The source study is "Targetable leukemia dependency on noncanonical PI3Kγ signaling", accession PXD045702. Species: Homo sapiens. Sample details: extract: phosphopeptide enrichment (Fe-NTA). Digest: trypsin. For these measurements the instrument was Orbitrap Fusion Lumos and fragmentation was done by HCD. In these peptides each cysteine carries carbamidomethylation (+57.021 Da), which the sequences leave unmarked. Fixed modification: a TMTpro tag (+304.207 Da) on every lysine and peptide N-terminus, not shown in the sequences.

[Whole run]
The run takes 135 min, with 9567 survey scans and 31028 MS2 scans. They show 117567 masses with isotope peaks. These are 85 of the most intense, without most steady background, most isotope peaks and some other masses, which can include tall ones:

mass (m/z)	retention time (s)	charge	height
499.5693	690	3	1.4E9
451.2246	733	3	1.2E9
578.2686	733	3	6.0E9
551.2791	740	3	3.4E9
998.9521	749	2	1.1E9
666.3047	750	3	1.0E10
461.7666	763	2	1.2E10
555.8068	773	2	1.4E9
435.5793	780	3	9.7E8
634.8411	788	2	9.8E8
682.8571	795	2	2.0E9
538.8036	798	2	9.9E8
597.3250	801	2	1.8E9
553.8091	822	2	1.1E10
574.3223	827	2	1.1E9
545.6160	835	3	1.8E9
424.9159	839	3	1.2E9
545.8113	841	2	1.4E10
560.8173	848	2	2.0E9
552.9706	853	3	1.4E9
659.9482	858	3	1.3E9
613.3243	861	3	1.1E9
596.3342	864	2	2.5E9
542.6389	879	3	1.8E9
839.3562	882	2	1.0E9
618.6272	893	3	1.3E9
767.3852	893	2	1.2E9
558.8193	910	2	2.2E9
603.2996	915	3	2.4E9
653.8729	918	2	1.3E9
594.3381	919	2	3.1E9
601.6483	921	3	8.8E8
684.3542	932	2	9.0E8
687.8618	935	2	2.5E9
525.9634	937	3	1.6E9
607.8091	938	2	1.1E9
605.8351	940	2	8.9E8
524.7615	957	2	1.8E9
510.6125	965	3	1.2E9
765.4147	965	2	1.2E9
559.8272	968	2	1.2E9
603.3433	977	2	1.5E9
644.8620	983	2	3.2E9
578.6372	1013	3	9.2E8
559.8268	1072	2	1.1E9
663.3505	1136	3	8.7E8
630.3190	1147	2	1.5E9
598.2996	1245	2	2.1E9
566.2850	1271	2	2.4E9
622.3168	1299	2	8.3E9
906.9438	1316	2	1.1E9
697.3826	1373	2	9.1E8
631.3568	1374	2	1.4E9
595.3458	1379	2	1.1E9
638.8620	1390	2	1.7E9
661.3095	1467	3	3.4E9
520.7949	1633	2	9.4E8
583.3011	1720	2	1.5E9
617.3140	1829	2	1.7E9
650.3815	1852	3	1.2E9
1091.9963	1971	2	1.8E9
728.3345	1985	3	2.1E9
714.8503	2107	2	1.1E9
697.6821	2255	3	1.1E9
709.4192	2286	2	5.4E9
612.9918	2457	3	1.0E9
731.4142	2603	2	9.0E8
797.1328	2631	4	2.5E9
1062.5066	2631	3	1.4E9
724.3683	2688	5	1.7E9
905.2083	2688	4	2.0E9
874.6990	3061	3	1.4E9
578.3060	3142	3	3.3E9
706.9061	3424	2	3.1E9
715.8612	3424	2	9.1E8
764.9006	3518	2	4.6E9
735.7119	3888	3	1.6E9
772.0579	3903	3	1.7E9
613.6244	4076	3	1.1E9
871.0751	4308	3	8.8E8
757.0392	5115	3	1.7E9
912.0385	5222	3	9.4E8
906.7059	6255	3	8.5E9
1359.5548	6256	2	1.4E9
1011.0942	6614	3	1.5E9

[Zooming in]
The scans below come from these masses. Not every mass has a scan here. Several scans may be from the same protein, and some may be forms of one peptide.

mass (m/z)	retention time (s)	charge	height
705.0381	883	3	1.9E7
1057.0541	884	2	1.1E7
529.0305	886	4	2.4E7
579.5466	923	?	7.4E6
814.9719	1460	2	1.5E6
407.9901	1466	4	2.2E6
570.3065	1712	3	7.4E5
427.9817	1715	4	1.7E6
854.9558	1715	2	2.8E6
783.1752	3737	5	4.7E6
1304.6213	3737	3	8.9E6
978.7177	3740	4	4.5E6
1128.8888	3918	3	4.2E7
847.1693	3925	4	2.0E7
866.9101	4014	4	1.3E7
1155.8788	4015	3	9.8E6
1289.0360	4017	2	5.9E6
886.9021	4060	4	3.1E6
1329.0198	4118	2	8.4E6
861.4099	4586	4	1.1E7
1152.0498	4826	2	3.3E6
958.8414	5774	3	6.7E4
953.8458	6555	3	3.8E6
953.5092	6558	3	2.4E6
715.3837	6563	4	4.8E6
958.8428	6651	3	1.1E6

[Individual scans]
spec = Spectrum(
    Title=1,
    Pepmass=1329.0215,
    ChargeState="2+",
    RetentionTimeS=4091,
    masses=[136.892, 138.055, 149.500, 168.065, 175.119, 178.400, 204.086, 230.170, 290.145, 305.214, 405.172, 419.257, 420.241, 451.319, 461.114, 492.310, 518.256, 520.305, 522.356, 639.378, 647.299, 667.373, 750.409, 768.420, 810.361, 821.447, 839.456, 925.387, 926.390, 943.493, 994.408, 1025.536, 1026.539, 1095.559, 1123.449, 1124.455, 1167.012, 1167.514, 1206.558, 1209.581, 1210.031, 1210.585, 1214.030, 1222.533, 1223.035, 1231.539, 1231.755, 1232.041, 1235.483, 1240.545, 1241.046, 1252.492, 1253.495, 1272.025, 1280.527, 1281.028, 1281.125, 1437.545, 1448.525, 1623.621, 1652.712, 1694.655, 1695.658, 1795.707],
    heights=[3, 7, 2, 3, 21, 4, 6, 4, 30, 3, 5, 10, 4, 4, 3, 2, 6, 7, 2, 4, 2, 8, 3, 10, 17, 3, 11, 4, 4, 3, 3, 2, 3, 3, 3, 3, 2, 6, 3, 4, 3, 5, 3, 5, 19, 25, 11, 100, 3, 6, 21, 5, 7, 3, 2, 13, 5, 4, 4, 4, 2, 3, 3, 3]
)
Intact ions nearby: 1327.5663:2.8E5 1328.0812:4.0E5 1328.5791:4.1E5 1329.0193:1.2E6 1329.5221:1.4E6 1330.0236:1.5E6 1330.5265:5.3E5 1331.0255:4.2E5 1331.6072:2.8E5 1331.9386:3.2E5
Labelled peaks:
m/z 290.145: y2
m/z 175.119: y1
m/z 810.361: y6
m/z 839.456: b5
m/z 419.257: b1
m/z 768.420: b4
m/z 667.373: b3
m/z 1253.495: y10-H3PO4 isotope
m/z 520.305: b2
m/z 518.256: y4
m/z 1252.492: y10-H3PO4
m/z 1210.585: b8-H3PO4 isotope
m/z 405.172: y3
m/z 926.390: y7 isotope
m/z 1209.581: b8-H3PO4
m/z 925.387: y7
m/z 639.378: a3
m/z 994.408: y8-H3PO4
m/z 305.214: tag ion
m/z 821.447: b5-H2O
m/z 750.409: b4-H2O
m/z 1124.455: y9-H3PO4 isotope
m/z 1123.449: y9-H3PO4
m/z 1025.536: b6
m/z 647.299: y5
m/z 492.310: a2
First choice: NTFTAWS[Phospho]DEES[Phospho]DYEIDDR
Est. probability: 0.99

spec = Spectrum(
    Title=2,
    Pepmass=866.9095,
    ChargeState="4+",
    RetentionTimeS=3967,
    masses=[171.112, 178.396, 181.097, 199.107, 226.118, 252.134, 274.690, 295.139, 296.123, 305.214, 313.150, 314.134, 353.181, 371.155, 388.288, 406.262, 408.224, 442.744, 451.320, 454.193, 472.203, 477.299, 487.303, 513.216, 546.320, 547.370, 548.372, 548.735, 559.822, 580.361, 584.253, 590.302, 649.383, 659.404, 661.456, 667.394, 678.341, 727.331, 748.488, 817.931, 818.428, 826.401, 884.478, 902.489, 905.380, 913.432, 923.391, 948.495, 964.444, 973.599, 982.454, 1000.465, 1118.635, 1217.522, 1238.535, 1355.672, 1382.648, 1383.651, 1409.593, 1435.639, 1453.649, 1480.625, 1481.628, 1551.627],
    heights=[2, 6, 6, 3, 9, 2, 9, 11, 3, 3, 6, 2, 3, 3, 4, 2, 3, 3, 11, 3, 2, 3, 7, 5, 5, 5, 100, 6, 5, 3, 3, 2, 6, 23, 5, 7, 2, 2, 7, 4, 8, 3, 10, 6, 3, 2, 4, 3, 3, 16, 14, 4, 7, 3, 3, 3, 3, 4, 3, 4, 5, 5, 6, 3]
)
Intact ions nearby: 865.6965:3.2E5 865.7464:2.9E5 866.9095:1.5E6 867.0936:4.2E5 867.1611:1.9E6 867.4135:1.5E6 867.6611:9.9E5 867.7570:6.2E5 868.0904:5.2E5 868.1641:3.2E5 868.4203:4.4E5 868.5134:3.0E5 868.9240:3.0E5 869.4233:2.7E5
Labelled peaks:
m/z 548.372: y2
m/z 659.404: b4-H3PO4
m/z 973.599: y6
m/z 295.139: int. PQS-H2O
m/z 451.320: y1
m/z 226.118: int. PQ
m/z 274.690: y2++
m/z 487.303: y6++
m/z 748.488: y4
m/z 181.097: int. TP-H2O
m/z 313.150: int. PQS
m/z 661.456: y3
m/z 546.320: b3-H3PO4
m/z 1000.465: b7-H3PO4
m/z 826.401: b5-H3PO4
m/z 948.495: y15++
m/z 305.214: tag ion
m/z 371.155: int. PSEG
m/z 199.107: int. TP
m/z 296.123: int. PSE-H2O
m/z 1551.627: b12-H2O
m/z 477.299: b2
m/z 171.112: int. TP-CO
m/z 913.432: b6-H3PO4
m/z 406.262: b1
m/z 472.203: int. PSEGT
m/z 314.134: int. PSE
First choice: TAS[Phospho]IS[Phospho]SSPSEGTPTVGSYGCTPQSLPK
Est. probability: 0.45
Other possibilities: TAS[Phospho]ISS[Phospho]SPSEGTPTVGSYGCTPQSLPK, 0.25; TAS[Phospho]ISSS[Phospho]PSEGTPTVGSYGCTPQSLPK, 0.20
Same sequence; the site is what is uncertain.

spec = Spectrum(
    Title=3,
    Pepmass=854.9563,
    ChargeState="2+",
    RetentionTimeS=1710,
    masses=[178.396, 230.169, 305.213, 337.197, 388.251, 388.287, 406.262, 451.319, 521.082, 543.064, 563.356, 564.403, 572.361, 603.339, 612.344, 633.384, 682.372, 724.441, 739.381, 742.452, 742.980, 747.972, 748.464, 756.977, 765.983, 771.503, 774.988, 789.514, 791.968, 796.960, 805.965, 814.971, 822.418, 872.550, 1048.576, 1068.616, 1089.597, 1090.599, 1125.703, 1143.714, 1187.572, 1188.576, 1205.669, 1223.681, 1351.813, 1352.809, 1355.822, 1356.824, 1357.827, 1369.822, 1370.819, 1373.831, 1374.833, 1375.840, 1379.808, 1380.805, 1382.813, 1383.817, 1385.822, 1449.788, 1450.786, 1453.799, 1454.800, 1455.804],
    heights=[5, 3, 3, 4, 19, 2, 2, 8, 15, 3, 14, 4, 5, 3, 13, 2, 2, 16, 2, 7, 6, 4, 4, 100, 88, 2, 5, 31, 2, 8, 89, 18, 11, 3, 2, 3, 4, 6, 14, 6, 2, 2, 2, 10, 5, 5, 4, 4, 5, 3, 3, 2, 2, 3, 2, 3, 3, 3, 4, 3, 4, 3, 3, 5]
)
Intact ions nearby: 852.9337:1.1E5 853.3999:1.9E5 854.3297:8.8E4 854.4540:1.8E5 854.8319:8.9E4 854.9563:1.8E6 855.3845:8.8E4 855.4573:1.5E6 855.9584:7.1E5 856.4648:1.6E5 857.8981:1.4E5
Labelled peaks:
m/z 805.965: precursor-H3PO4++
m/z 789.514: y4
m/z 563.356: y7-H3PO4++
m/z 1125.703: y7-H3PO4
m/z 612.344: y7++
m/z 822.418: b4-H3PO4
m/z 1223.681: y7
m/z 451.319: y1
m/z 564.403: y2
m/z 872.550: y5-H3PO4
m/z 603.339: y7-H2O++
m/z 305.213: tag ion
m/z 771.503: y4-H2O
m/z 739.381: b3
m/z 1205.669: y7-H2O
First choice: T[Phospho]PRT[Phospho]PQLK
Est. probability: 0.99

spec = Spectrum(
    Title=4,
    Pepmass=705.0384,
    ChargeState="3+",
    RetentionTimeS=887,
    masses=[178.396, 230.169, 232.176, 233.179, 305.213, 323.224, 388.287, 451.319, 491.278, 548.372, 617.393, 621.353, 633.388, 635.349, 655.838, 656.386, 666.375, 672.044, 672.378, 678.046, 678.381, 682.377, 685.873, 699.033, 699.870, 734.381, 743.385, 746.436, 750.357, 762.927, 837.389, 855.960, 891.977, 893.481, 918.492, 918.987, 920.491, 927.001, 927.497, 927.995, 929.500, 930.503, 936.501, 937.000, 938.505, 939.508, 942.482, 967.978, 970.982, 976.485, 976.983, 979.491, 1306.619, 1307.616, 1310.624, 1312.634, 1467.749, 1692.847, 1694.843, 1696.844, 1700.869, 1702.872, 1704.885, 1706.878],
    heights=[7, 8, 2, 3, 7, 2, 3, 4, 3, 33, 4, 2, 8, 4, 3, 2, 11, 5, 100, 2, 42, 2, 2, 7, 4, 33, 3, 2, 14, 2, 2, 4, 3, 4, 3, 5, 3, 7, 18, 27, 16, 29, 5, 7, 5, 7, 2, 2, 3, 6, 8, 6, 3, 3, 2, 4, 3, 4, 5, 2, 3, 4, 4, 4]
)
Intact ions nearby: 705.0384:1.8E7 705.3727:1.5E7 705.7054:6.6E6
Labelled peaks:
m/z 672.378: precursor-H3PO4+++
m/z 548.372: y2
m/z 734.381: b9-H3PO4++
m/z 750.357: b5
m/z 633.388: y6-H3PO4++
m/z 699.033: precursor-H2O+++
m/z 305.213: tag ion
m/z 451.319: y1
m/z 699.870: b8++
m/z 617.393: y3-H3PO4
m/z 635.349: b7++
m/z 1467.749: b9-H3PO4
m/z 491.278: b2
m/z 682.377: y6++
m/z 762.927: y9-H3PO4++
m/z 837.389: b6
m/z 746.436: y4-H3PO4
First choice: GEGSDSKES[Phospho]PK
Est. probability: 0.99

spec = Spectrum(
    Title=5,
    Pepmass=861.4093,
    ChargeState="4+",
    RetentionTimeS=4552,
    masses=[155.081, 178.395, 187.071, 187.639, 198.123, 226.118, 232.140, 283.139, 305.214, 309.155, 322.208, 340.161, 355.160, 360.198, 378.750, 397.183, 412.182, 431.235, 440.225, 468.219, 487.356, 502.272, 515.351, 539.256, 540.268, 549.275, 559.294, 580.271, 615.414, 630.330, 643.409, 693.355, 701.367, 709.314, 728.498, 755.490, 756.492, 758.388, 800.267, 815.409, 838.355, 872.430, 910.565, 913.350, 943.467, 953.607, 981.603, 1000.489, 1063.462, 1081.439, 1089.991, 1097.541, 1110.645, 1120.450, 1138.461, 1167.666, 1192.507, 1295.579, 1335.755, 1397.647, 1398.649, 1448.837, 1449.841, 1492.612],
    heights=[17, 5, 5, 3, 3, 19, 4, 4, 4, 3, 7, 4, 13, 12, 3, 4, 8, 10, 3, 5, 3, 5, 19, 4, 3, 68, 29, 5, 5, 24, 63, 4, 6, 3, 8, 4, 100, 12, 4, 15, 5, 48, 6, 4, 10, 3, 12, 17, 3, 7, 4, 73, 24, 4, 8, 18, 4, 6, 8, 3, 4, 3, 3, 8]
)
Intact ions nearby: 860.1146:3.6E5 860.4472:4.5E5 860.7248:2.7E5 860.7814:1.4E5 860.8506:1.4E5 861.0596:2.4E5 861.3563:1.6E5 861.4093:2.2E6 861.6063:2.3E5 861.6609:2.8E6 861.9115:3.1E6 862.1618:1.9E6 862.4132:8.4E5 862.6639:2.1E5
Labelled peaks:
m/z 756.492: b4
m/z 1097.541: y15
m/z 549.275: y15++
m/z 643.409: b3
m/z 872.430: y12
m/z 559.294: y7
m/z 1110.645: b8
m/z 630.330: y8
m/z 515.351: b2
m/z 226.118: int. PGA
m/z 1167.666: b9
m/z 155.081: int. PG
m/z 1000.489: y14
m/z 815.409: y11
m/z 355.160: int. PGAE
m/z 981.603: b7
m/z 758.388: y10
m/z 360.198: y4
m/z 431.235: y5
m/z 943.467: y13
m/z 728.498: a4
m/z 1335.755: b11
m/z 412.182: int. PGAEG
m/z 1081.439: y26-NH3++
m/z 701.367: y9
m/z 910.565: b6
m/z 502.272: y6
m/z 187.071: int. EG
m/z 615.414: a3
m/z 283.139: int. PGAG
m/z 305.214: tag ion
m/z 340.161: int. PGAGG
m/z 232.140: y2
m/z 1398.649: y19 isotope
m/z 397.183: int. PGAGGG
m/z 1397.647: y19
m/z 1449.841: b12 isotope
m/z 1448.837: b12
m/z 487.356: a2
m/z 953.607: a7
First choice: PLQLPGAEGPAIS[Phospho]DGEEGGGEPGAGGGAAGAAGAGR
Est. probability: 0.99

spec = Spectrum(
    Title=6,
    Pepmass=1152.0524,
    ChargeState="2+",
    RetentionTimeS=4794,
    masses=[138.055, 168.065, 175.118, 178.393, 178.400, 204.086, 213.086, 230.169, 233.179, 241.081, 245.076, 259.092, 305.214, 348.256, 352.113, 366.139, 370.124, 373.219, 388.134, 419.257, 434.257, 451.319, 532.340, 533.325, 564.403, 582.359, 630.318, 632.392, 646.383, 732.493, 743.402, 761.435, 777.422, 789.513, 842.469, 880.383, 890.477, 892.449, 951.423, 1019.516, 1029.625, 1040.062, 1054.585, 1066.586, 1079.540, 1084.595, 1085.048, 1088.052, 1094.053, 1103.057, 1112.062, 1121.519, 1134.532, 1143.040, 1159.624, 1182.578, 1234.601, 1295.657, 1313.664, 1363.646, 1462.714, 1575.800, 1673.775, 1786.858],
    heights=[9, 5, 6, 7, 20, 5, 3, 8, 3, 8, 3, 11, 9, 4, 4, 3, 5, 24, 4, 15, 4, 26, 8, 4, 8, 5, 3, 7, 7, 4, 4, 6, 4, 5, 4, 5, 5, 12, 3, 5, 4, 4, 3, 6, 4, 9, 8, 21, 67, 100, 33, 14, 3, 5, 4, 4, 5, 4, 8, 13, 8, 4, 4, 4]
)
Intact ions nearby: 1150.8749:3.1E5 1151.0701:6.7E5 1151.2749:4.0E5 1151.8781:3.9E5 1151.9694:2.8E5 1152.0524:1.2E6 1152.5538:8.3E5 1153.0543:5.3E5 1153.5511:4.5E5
Labelled peaks:
m/z 1103.057: precursor-H3PO4++
m/z 373.219: y3
m/z 419.257: b1
m/z 1121.519: b7
m/z 1363.646: b9
m/z 892.449: b5
m/z 305.214: tag ion
m/z 1084.595: y10-H3PO4
m/z 1313.664: y12-H3PO4
m/z 532.340: b2
m/z 1462.714: b10
m/z 646.383: b3
m/z 175.118: y1
m/z 1143.040: precursor-H2O++
m/z 1234.601: b8
m/z 842.469: y8-H3PO4
m/z 777.422: b4
m/z 1575.800: b11
m/z 1786.858: y16-H3PO4
m/z 1182.578: y10
m/z 1673.775: y15-H3PO4
m/z 743.402: y7-H3PO4
m/z 630.318: y6-H3PO4
First choice: NINMDNDLEVLTSS[Phospho]PTR
Est. probability: 0.80
Other possibilities: NINMDNDLEVLTS[Phospho]SPTR, 0.10; NINMDNDLEVLT[Phospho]SSPTR, 0.05
Same sequence; the site is what is uncertain.

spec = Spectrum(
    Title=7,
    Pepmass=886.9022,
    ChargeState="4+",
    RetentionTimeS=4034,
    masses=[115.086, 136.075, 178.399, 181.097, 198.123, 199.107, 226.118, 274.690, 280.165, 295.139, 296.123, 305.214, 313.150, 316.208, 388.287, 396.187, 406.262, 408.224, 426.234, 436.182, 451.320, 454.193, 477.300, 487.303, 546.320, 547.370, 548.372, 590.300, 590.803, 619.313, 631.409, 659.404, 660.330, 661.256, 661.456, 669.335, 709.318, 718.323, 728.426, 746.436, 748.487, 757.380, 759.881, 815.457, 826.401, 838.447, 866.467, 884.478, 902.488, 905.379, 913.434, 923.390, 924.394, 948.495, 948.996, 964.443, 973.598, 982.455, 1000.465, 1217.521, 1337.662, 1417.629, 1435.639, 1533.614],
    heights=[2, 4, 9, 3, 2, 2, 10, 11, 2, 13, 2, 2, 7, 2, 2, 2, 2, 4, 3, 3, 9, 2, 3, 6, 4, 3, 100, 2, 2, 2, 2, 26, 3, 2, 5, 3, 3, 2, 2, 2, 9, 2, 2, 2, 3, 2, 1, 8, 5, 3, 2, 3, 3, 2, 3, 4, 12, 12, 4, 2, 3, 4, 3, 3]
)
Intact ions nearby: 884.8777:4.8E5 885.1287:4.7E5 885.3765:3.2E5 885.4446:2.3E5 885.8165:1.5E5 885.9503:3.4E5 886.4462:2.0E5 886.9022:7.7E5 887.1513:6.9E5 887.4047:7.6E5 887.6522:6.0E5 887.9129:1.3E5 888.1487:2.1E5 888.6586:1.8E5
Labelled peaks:
m/z 548.372: y2
m/z 659.404: b4-H3PO4
m/z 295.139: int. PQS-H2O
m/z 973.598: y6
m/z 274.690: y2++
m/z 226.118: int. PQ
m/z 451.320: y1
m/z 748.487: y4
m/z 313.150: int. PQS
m/z 487.303: y6++
m/z 661.456: y3
m/z 136.075: Y immonium
m/z 1000.465: b7-H3PO4
m/z 546.320: b3-H3PO4
m/z 826.401: b5-H2O
m/z 181.097: int. PT-H2O
m/z 948.996: y15++ isotope
m/z 477.300: b2
m/z 426.234: int. PQSL
m/z 757.380: b4
m/z 746.436: b5-H3PO4
m/z 199.107: int. PT
m/z 913.434: b6-H3PO4
m/z 305.214: tag ion
m/z 406.262: b1
m/z 948.495: y15++
m/z 198.123: int. PQ-CO
First choice: TAS[Phospho]ISS[Phospho]SPSEGT[Phospho]PTVGSYGCTPQSLPK
Est. probability: 0.45
Other possibilities: TAS[Phospho]ISS[Phospho]SPS[Phospho]EGTPTVGSYGCTPQSLPK, 0.25; TAS[Phospho]IS[Phospho]SSPSEGT[Phospho]PTVGSYGCTPQSLPK, 0.05; TAS[Phospho]ISS[Phospho]SPSEGTPTVGSYGCT[Phospho]PQSLPK, 0.05
Same sequence; the site is what is uncertain.

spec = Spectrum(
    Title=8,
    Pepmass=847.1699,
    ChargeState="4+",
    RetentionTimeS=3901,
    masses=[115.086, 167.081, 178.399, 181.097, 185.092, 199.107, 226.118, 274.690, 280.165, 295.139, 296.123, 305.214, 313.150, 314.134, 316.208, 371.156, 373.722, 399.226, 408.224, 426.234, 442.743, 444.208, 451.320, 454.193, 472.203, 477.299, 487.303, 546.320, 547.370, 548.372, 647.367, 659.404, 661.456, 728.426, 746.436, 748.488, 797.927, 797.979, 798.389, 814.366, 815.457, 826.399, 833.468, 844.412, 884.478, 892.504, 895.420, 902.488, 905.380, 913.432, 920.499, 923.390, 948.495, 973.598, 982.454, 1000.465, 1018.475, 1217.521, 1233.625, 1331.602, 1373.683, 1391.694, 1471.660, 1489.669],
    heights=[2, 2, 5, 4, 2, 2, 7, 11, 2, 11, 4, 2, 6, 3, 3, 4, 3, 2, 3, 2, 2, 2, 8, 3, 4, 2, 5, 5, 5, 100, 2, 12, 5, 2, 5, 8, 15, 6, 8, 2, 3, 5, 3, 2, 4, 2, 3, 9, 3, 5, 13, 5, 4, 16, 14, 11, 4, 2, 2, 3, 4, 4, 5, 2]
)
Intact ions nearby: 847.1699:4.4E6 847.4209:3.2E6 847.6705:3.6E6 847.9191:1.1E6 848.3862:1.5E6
Labelled peaks:
m/z 548.372: y2
m/z 973.598: y6
m/z 920.499: b7-H3PO4
m/z 659.404: b4-H3PO4
m/z 1000.465: b7-H2O
m/z 274.690: y2++
m/z 295.139: int. PQS-H2O
m/z 451.320: y1
m/z 748.488: y4
m/z 226.118: int. PQ
m/z 313.150: int. PQS
m/z 1471.660: b12-H2O
m/z 487.303: y6++
m/z 661.456: y3
m/z 913.432: b6-H2O
m/z 546.320: b3-H3PO4
m/z 826.399: b5-H2O
m/z 746.436: b5-H3PO4
m/z 1391.694: b12-H3PO4
m/z 948.495: y15++
m/z 296.123: int. PSE-H2O
m/z 181.097: int. TP-H2O
m/z 472.203: int. PSEGT
m/z 371.156: int. PSEG
m/z 1018.475: b7
m/z 1331.602: b10
m/z 314.134: int. PSE
m/z 833.468: b6-H3PO4
m/z 199.107: int. TP
m/z 844.412: b5
m/z 1233.625: b10-H3PO4
m/z 305.214: tag ion
m/z 185.092: int. SP
m/z 477.299: b2
m/z 426.234: int. PQSL
m/z 167.081: int. SP-H2O
m/z 1489.669: b12
m/z 399.226: int. TPTV
First choice: TAS[Phospho]ISSSPSEGTPTVGSYGCTPQSLPK isolated at M+1
Est. probability: 0.95

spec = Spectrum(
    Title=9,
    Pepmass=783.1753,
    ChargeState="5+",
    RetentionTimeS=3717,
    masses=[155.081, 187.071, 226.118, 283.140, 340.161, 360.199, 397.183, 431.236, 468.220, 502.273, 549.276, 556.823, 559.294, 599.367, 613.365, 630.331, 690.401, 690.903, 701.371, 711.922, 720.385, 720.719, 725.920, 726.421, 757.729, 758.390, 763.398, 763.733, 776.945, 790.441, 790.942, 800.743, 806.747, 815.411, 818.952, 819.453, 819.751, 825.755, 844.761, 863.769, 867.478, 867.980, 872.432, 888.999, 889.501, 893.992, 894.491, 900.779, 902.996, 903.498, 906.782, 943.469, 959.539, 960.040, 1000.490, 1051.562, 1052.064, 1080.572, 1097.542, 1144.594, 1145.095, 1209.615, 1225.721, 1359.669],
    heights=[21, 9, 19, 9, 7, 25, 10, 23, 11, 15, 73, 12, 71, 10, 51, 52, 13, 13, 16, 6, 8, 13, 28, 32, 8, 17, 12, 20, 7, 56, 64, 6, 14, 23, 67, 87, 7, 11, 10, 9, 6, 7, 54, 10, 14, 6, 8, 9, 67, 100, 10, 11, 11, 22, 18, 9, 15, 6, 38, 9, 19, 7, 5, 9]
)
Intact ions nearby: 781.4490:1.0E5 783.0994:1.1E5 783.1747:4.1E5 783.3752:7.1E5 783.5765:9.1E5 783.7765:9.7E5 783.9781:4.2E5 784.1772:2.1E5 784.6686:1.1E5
Against scan 5, this peptide measures about 469.23 Da heavier. Shared peaks include that scan's y9, y10, y11, y12, y13, y14, y15 and y15++. Moved by the same mass: that scan's b4 to 1225.721 (b8 here).
Labelled peaks:
m/z 903.498: b15++ isotope
m/z 819.453: b13++ isotope
m/z 549.276: y15++
m/z 559.294: y7
m/z 818.952: b13++
m/z 902.996: b15++
m/z 790.942: b12++ isotope
m/z 790.441: b12++
m/z 872.432: y12
m/z 630.331: y8
m/z 613.365: b8++
m/z 1097.542: y15
m/z 726.421: b11++ isotope
m/z 725.920: b11++
m/z 360.199: y4
m/z 431.236: y5
m/z 815.411: y11
m/z 960.040: b16++ isotope
m/z 155.081: int. PG
m/z 226.118: int. PGA
m/z 1145.095: b20-H3PO4++ isotope
m/z 1000.490: y14
m/z 758.390: y10
m/z 701.371: y9
m/z 1052.064: b18-H3PO4++ isotope
m/z 502.273: y6
m/z 690.903: b10++ isotope
m/z 690.401: b10++
m/z 556.823: b7++
m/z 959.539: b16++
m/z 943.469: y13
m/z 397.183: int. PGAGGG
m/z 283.140: int. PGAG
m/z 187.071: int. EG
m/z 1144.594: b20-H3PO4++
m/z 1051.562: b18-H3PO4++
m/z 894.491: b15-NH3++
m/z 340.161: int. PGAGG
m/z 867.980: b14++ isotope
m/z 893.992: b15-H2O++
m/z 867.478: b14++
m/z 1225.721: b8
First choice: ESPRPLQLPGAEGPAIS[Phospho]DGEEGGGEPGAGGGAAGAAGAGR
Est. probability: 0.99

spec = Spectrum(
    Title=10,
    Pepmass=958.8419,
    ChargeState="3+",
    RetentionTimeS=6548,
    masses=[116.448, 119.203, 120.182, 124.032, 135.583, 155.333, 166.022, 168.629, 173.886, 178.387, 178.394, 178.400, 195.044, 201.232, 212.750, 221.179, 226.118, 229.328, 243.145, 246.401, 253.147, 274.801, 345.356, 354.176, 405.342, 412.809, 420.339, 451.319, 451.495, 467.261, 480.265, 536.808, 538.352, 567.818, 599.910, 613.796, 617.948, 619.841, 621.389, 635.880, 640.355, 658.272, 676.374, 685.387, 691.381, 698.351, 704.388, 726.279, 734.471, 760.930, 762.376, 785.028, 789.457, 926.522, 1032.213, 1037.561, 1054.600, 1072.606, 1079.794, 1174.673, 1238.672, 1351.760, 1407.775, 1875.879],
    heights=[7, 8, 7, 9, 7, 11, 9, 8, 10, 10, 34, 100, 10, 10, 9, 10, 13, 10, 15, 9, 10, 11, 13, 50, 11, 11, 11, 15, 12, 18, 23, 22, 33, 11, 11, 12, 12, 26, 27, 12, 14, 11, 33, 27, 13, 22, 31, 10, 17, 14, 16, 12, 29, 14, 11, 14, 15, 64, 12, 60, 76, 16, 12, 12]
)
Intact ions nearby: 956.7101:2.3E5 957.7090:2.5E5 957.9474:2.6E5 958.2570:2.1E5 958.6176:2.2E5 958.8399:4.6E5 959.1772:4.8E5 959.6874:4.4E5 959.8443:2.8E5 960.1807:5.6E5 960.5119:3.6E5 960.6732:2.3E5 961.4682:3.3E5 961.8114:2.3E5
Labelled peaks:
m/z 1238.672: y8
m/z 1072.606: b7-H3PO4
m/z 1174.673: y8-CH4SO
m/z 354.176: int. PQQ
m/z 676.374: b3
m/z 538.352: y2
m/z 789.457: b4
m/z 685.387: y3
m/z 621.389: y3-CH4SO
m/z 619.841: y8++
m/z 480.265: b6-H3PO4++
m/z 698.351: b9++
m/z 536.808: b7-H3PO4++
m/z 467.261: int. LPQQ
m/z 734.471: y4-CH4SO
m/z 1351.760: y9
m/z 762.376: b10++
m/z 451.319: y1
m/z 1037.561: y6-NH3
m/z 926.522: y5
First choice: FSHLTS[Phospho]LPQQLPSQQLM[Oxidation]SK
Est. probability: 0.80
Other possibilities: FSHLT[Phospho]SLPQQLPSQQLM[Oxidation]SK, 0.20
Same sequence; the site is what is uncertain.

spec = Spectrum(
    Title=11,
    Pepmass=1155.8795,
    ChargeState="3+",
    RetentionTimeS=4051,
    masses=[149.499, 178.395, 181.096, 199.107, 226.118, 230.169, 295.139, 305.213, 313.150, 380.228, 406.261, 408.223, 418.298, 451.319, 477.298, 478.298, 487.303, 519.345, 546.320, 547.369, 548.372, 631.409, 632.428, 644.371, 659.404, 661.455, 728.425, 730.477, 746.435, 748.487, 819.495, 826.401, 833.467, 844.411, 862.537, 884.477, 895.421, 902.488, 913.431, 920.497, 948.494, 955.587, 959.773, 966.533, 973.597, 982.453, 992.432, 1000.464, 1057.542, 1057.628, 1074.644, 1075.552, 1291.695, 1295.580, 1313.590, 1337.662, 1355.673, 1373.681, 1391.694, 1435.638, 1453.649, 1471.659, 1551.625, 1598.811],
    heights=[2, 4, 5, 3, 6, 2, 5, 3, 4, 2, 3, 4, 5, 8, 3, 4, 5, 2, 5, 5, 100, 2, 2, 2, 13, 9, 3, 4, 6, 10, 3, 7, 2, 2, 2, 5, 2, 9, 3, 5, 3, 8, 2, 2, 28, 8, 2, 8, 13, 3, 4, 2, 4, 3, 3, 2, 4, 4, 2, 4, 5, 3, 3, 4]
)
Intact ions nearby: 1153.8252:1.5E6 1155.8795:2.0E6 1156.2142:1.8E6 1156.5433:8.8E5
Labelled peaks:
m/z 548.372: y2
m/z 973.597: y6
m/z 659.404: b4-H3PO4
m/z 748.487: y4
m/z 661.455: y3
m/z 451.319: y1
m/z 955.587: y6-H2O
m/z 1000.464: b7-H2O
m/z 826.401: b5-H2O
m/z 746.435: b5-H3PO4
m/z 226.118: int. PQ
m/z 546.320: b3-H3PO4
m/z 181.096: int. TP-H2O
m/z 487.303: y6++
m/z 295.139: int. PQS-H2O
m/z 920.497: b7-H3PO4
m/z 1291.695: y9
m/z 313.150: int. PQS
m/z 730.477: y4-H2O
m/z 1074.644: y7
m/z 478.298: y6-H2O++
m/z 1598.811: y12
m/z 477.298: b2
m/z 948.494: y15++
m/z 199.107: int. TP
m/z 1057.628: y7-NH3
m/z 913.431: b6-H2O
m/z 1551.625: b12-H2O
m/z 406.261: b1
m/z 1471.659: b12-H3PO4
m/z 1313.590: b10-H3PO4
m/z 305.213: tag ion
m/z 844.411: b5
m/z 833.467: b6-H3PO4
First choice: TAS[Phospho]ISSSPS[Phospho]EGTPTVGSYGCTPQSLPK isolated at M+1
Est. probability: 0.50
Other possibilities: TAS[Phospho]ISSS[Phospho]PSEGTPTVGSYGCTPQSLPK isolated at M+1, 0.25; TAS[Phospho]ISSSPSEGT[Phospho]PTVGSYGCTPQSLPK isolated at M+1, 0.15
Same sequence; the site is what is uncertain.

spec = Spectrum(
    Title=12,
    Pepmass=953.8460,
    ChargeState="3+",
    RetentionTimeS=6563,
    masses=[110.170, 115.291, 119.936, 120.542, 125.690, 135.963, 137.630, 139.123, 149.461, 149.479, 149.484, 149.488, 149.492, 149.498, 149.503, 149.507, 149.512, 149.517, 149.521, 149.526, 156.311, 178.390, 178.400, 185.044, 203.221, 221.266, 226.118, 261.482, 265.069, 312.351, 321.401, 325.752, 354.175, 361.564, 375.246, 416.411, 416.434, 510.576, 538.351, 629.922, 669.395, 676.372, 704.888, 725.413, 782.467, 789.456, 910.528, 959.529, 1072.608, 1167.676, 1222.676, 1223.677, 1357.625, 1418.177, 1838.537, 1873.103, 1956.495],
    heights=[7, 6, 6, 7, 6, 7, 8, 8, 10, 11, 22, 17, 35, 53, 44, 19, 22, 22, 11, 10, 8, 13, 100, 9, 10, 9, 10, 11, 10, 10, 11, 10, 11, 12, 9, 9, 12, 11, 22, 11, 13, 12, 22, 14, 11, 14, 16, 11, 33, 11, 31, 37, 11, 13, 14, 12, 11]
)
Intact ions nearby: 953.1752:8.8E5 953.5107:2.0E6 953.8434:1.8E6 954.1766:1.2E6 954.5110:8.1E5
Labelled peaks:
m/z 1223.677: y8 isotope
m/z 1072.608: b7-H3PO4
m/z 1222.676: y8
m/z 538.351: y2
m/z 910.528: y5
m/z 789.456: b4
m/z 669.395: y3
m/z 676.372: b3
m/z 959.529: b6-H3PO4
m/z 782.467: y4
First choice: FSHLTS[Phospho]LPQQLPSQQLMSK isolated at M+1
Est. probability: 0.75
Other possibilities: FSHLT[Phospho]SLPQQLPSQQLMSK isolated at M+1, 0.20
Same sequence; the site is what is uncertain.

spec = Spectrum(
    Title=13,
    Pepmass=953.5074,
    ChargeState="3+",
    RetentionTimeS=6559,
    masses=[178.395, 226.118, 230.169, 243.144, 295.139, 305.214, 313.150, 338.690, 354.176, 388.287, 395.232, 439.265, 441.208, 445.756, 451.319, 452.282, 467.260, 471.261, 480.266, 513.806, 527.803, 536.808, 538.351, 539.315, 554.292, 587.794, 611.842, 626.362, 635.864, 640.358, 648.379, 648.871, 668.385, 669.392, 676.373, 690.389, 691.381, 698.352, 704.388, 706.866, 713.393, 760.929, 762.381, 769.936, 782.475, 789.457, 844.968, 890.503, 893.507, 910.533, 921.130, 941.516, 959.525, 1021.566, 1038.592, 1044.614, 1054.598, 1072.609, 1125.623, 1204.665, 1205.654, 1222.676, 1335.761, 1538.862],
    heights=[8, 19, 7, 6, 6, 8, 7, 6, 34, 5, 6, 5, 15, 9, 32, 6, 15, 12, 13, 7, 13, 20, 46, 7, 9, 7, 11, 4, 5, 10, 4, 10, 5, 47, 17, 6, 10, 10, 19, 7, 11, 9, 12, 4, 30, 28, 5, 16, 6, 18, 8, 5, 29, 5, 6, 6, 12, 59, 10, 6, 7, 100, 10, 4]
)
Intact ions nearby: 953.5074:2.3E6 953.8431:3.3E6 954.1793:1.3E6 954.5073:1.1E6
Labelled peaks:
m/z 1222.676: y8
m/z 1072.609: b7-H3PO4
m/z 669.392: y3
m/z 538.351: y2
m/z 354.176: int. PQQ
m/z 451.319: y1
m/z 782.475: y4
m/z 959.525: b6-H3PO4
m/z 789.457: b4
m/z 536.808: b7-H3PO4++
m/z 226.118: int. PQ
m/z 910.533: y5
m/z 676.373: b3
m/z 890.503: b5
m/z 467.260: int. LPQQ
m/z 441.208: int. PSQQ
m/z 480.266: b6-H3PO4++
m/z 762.381: b10++
m/z 713.393: b10-H3PO4++
m/z 611.842: y8++
m/z 1125.623: y7
m/z 1335.761: y9
m/z 698.352: b9++
m/z 554.292: int. PSQQL
m/z 445.756: b5++
m/z 305.214: tag ion
m/z 1205.654: y8-NH3
m/z 313.150: int. PSQ
m/z 539.315: b2
m/z 452.282: b1
m/z 1038.592: y6
m/z 338.690: b3++
m/z 295.139: int. PSQ-H2O
m/z 1204.665: y8-H2O
m/z 395.232: b4++
m/z 893.507: y5-NH3
m/z 1021.566: y6-NH3
m/z 668.385: y9++
m/z 844.968: y12++
m/z 648.379: a3
m/z 1538.862: b11-H3PO4
m/z 769.936: b11-H3PO4++
First choice: FSHLTS[Phospho]LPQQLPSQQLMSK
Est. probability: 0.99

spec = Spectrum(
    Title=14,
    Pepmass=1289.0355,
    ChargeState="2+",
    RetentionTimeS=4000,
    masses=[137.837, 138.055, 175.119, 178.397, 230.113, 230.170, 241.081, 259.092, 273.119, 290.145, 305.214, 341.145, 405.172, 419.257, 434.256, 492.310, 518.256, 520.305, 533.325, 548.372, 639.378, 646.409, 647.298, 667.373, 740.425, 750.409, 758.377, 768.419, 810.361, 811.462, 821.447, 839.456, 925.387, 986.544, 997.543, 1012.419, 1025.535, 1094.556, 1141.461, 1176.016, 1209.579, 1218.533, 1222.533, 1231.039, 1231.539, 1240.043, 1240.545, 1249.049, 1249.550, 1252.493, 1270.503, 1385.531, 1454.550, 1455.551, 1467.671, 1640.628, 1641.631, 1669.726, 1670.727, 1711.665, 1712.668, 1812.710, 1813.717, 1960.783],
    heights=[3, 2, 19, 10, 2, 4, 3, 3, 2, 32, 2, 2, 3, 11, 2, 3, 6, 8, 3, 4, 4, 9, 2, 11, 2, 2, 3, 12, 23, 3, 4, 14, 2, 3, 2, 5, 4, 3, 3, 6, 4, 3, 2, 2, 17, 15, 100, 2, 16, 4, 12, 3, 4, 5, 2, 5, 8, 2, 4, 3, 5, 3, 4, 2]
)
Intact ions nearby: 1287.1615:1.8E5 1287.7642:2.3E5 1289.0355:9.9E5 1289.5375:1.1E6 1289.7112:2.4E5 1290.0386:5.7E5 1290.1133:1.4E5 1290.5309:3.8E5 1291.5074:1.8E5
Relative to scan 1, the neutral mass is about 79.97 Da lighter. Shared peaks include scan 1's b6, y1, y2, y3, y4, y5, y6 and y7.
Labelled peaks:
m/z 290.145: y2
m/z 810.361: y6
m/z 175.119: y1
m/z 1240.043: precursor-H3PO4++
m/z 839.456: b5
m/z 768.419: b4
m/z 1270.503: y10
m/z 419.257: b1
m/z 667.373: b3
m/z 1641.631: y13-H3PO4 isotope
m/z 520.305: b2
m/z 518.256: y4
m/z 1640.628: y13-H3PO4
m/z 1012.419: y8
m/z 1712.668: y14-H3PO4 isotope
m/z 1455.551: y12-H3PO4 isotope
m/z 1209.579: b8-H3PO4
m/z 1813.717: y15-H3PO4 isotope
m/z 1454.550: y12-H3PO4
m/z 639.378: a3
m/z 1025.535: b6
m/z 1670.727: b12-H3PO4 isotope
m/z 1252.493: y10-H2O
m/z 821.447: b5-H2O
m/z 1141.461: y9
m/z 405.172: y3
m/z 259.092: int. EE
m/z 1385.531: y11
m/z 241.081: int. EE-H2O
m/z 1812.710: y15-H3PO4
m/z 1711.665: y14-H3PO4
m/z 1094.556: b7-H3PO4
m/z 492.310: a2
m/z 811.462: a5
m/z 305.214: tag ion
m/z 740.425: a4
m/z 647.298: y5
m/z 925.387: y7
m/z 1669.726: b12-H3PO4
m/z 750.409: b4-H2O
m/z 997.543: a6
m/z 1467.671: b10-H3PO4
m/z 273.119: y2-NH3
First choice: NTFTAWS[Phospho]DEESDYEIDDR
Est. probability: 0.99

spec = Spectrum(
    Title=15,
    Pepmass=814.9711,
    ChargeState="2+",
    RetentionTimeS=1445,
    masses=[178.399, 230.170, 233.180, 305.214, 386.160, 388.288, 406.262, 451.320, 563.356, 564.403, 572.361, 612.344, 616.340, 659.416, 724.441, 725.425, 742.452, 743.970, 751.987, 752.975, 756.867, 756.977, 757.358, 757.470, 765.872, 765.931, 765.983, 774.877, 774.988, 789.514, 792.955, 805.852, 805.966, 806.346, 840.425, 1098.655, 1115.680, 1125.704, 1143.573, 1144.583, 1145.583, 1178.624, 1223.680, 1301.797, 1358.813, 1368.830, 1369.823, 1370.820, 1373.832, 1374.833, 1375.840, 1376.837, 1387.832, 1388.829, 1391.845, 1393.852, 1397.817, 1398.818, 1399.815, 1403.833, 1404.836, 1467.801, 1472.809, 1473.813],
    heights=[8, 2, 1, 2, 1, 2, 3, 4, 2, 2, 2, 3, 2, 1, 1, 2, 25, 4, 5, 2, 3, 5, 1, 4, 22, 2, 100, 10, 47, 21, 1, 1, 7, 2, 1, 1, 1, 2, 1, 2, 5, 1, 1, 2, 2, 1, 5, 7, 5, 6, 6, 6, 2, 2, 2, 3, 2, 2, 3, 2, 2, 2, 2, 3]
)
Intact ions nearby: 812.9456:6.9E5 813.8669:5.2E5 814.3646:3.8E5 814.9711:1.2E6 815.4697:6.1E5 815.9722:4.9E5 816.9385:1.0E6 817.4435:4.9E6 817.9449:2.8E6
Against scan 3, the neutral mass is about 79.97 Da lighter. Shared peaks include that scan's y1, y2, y4, y7 and y7++. Moved by the same mass: scan 3's b3 to 659.416.
Labelled peaks:
m/z 765.983: precursor-H3PO4++
m/z 742.452: b4-H3PO4
m/z 789.514: y4
m/z 805.966: precursor-H2O++
m/z 451.320: y1
m/z 406.262: b1
m/z 612.344: y7++
m/z 564.403: y2
m/z 1125.704: y7-H3PO4
m/z 305.214: tag ion
m/z 563.356: y7-H3PO4++
m/z 1178.624: b7
m/z 840.425: b4
m/z 1223.680: y7
m/z 659.416: b3
First choice: TPRT[Phospho]PQLK
Est. probability: 0.99

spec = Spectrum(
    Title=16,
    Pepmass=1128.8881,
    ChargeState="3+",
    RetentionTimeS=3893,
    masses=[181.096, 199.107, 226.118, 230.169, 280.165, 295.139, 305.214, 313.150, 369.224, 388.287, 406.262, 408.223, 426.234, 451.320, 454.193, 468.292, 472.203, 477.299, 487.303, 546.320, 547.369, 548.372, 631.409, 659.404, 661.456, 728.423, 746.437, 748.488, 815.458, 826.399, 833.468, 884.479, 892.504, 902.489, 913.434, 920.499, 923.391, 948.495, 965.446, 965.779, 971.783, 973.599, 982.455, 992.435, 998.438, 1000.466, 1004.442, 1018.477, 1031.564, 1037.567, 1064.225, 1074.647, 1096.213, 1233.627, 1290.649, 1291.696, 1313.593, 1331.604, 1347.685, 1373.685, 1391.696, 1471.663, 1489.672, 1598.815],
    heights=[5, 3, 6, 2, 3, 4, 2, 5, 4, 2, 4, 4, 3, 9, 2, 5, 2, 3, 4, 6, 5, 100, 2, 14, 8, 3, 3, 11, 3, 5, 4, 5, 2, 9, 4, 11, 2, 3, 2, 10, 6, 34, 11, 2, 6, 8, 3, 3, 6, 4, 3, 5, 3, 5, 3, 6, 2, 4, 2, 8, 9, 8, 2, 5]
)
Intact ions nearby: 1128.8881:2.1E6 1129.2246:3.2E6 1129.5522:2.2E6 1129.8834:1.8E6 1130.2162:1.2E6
Labelled peaks:
m/z 548.372: y2
m/z 973.599: y6
m/z 659.404: b4-H3PO4
m/z 920.499: b7-H3PO4
m/z 748.488: y4
m/z 1391.696: b12-H3PO4
m/z 451.320: y1
m/z 661.456: y3
m/z 1000.466: b7-H2O
m/z 1471.663: b12-H2O
m/z 546.320: b3-H3PO4
m/z 226.118: int. PQ
m/z 1291.696: y9
m/z 1074.647: y7
m/z 313.150: int. PQS
m/z 1233.627: b10-H3PO4
m/z 181.096: int. TP-H2O
m/z 1598.815: y12
m/z 826.399: b5-H2O
m/z 295.139: int. PQS-H2O
m/z 487.303: y6++
m/z 406.262: b1
m/z 913.434: b6-H2O
m/z 833.468: b6-H3PO4
m/z 1331.604: b10
m/z 477.299: b2
m/z 746.437: b5-H3PO4
m/z 1290.649: b11-H3PO4
m/z 1018.477: b7
m/z 426.234: int. PQSL
m/z 948.495: y15++
m/z 199.107: int. TP
m/z 305.214: tag ion
m/z 1489.672: b12
m/z 1313.593: b10-H2O
m/z 472.203: int. PSEGT
First choice: TAS[Phospho]ISSSPSEGTPTVGSYGCTPQSLPK
Est. probability: 0.98

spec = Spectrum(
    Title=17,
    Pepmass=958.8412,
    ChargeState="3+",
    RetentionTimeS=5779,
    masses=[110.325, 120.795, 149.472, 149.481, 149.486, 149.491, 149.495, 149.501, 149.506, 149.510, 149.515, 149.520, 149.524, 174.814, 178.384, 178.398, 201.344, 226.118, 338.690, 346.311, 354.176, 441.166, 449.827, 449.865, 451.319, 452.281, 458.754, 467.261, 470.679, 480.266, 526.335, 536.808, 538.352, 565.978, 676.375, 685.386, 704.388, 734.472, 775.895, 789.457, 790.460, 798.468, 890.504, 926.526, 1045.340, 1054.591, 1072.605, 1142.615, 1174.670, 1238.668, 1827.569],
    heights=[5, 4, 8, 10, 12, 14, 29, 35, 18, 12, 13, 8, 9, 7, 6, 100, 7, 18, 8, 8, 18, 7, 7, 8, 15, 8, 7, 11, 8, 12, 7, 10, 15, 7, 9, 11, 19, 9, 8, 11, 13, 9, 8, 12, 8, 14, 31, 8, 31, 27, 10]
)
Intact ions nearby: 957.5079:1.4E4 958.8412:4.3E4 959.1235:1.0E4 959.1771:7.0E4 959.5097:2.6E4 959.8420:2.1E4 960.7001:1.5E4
Compared with scan 13, the neutral mass is about 16.00 Da heavier. Shared peaks include scan 13's b1, b3, b3++, b4, b5, y1 and y2. Shifted by that mass: scan 13's y3 to 685.386, y4 to 798.468, y5 to 926.526, y6 to 1054.591, y8 to 1238.668.
Labelled peaks:
m/z 1072.605: b7-H3PO4
m/z 1174.670: y8-CH4SO
m/z 1238.668: y8
m/z 354.176: int. PQQ
m/z 451.319: y1
m/z 538.352: y2
m/z 1054.591: y6
m/z 926.526: y5
m/z 480.266: b6-H3PO4++
m/z 467.261: int. LPQQ
m/z 789.457: b4
m/z 685.386: y3
m/z 536.808: b7-H3PO4++
m/z 734.472: y4-CH4SO
m/z 798.468: y4
m/z 676.375: b3
m/z 890.504: b5
m/z 338.690: b3++
m/z 452.281: b1
First choice: FSHLTS[Phospho]LPQQLPSQQLM[Oxidation]SK
Est. probability: 0.95

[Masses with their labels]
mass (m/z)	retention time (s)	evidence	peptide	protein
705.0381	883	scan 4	GEGSDSKES[Phospho]PK	LARP1
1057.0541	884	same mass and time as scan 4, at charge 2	GEGSDSKES[Phospho]PK	LARP1
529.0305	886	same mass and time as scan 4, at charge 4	GEGSDSKES[Phospho]PK	LARP1
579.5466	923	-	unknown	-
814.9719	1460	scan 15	TPRT[Phospho]PQLK	LARP1
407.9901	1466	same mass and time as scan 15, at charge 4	TPRT[Phospho]PQLK	LARP1
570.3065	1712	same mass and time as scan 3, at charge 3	T[Phospho]PRT[Phospho]PQLK	LARP1
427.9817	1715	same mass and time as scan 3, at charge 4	T[Phospho]PRT[Phospho]PQLK	LARP1
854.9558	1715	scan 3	T[Phospho]PRT[Phospho]PQLK	LARP1
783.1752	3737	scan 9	ESPRPLQLPGAEGPAIS[Phospho]DGEEGGGEPGAGGGAAGAAGAGR	LARP1
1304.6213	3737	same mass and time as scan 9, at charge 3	ESPRPLQLPGAEGPAIS[Phospho]DGEEGGGEPGAGGGAAGAAGAGR	LARP1
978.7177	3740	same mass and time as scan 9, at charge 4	ESPRPLQLPGAEGPAIS[Phospho]DGEEGGGEPGAGGGAAGAAGAGR	LARP1
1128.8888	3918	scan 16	TAS[Phospho]ISSSPSEGTPTVGSYGCTPQSLPK	LARP1
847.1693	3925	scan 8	TAS[Phospho]ISSSPSEGTPTVGSYGCTPQSLPK isolated at M+1	LARP1
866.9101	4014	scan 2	TAS[Phospho]IS[Phospho]SSPSEGTPTVGSYGCTPQSLPK (site uncertain)	LARP1
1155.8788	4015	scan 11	TAS[Phospho]ISSSPS[Phospho]EGTPTVGSYGCTPQSLPK isolated at M+1 (site uncertain)	LARP1
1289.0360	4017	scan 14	NTFTAWS[Phospho]DEESDYEIDDR	LARP1
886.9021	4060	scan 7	TAS[Phospho]ISS[Phospho]SPSEGT[Phospho]PTVGSYGCTPQSLPK (only a guess)	LARP1, if the peptide is right
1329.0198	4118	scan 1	NTFTAWS[Phospho]DEES[Phospho]DYEIDDR	LARP1
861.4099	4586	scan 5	PLQLPGAEGPAIS[Phospho]DGEEGGGEPGAGGGAAGAAGAGR	LARP1
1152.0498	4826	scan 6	NINMDNDLEVLTSS[Phospho]PTR (site uncertain)	USP16
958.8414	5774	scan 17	FSHLTS[Phospho]LPQQLPSQQLM[Oxidation]SK	LARP1
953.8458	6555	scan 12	FSHLTS[Phospho]LPQQLPSQQLMSK isolated at M+1 (site uncertain)	LARP1
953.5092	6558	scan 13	FSHLTS[Phospho]LPQQLPSQQLMSK	LARP1
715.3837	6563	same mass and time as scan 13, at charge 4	FSHLTS[Phospho]LPQQLPSQQLMSK	LARP1
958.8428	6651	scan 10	FSHLTS[Phospho]LPQQLPSQQLM[Oxidation]SK (site uncertain)	LARP1

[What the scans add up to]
- Scans 1, 2, 3, 4, 5, 8, 9, 10, 11, 12, 13, 14, 15, 16 and 17: 7 peptides of La-related protein 1 (LARP1, Q6PKG0). These scans cover residues 74-113, 212-222, 579-597, 621-638, 785-792 and 845-871 of its 1096 residues. Scan 7 may belong here too.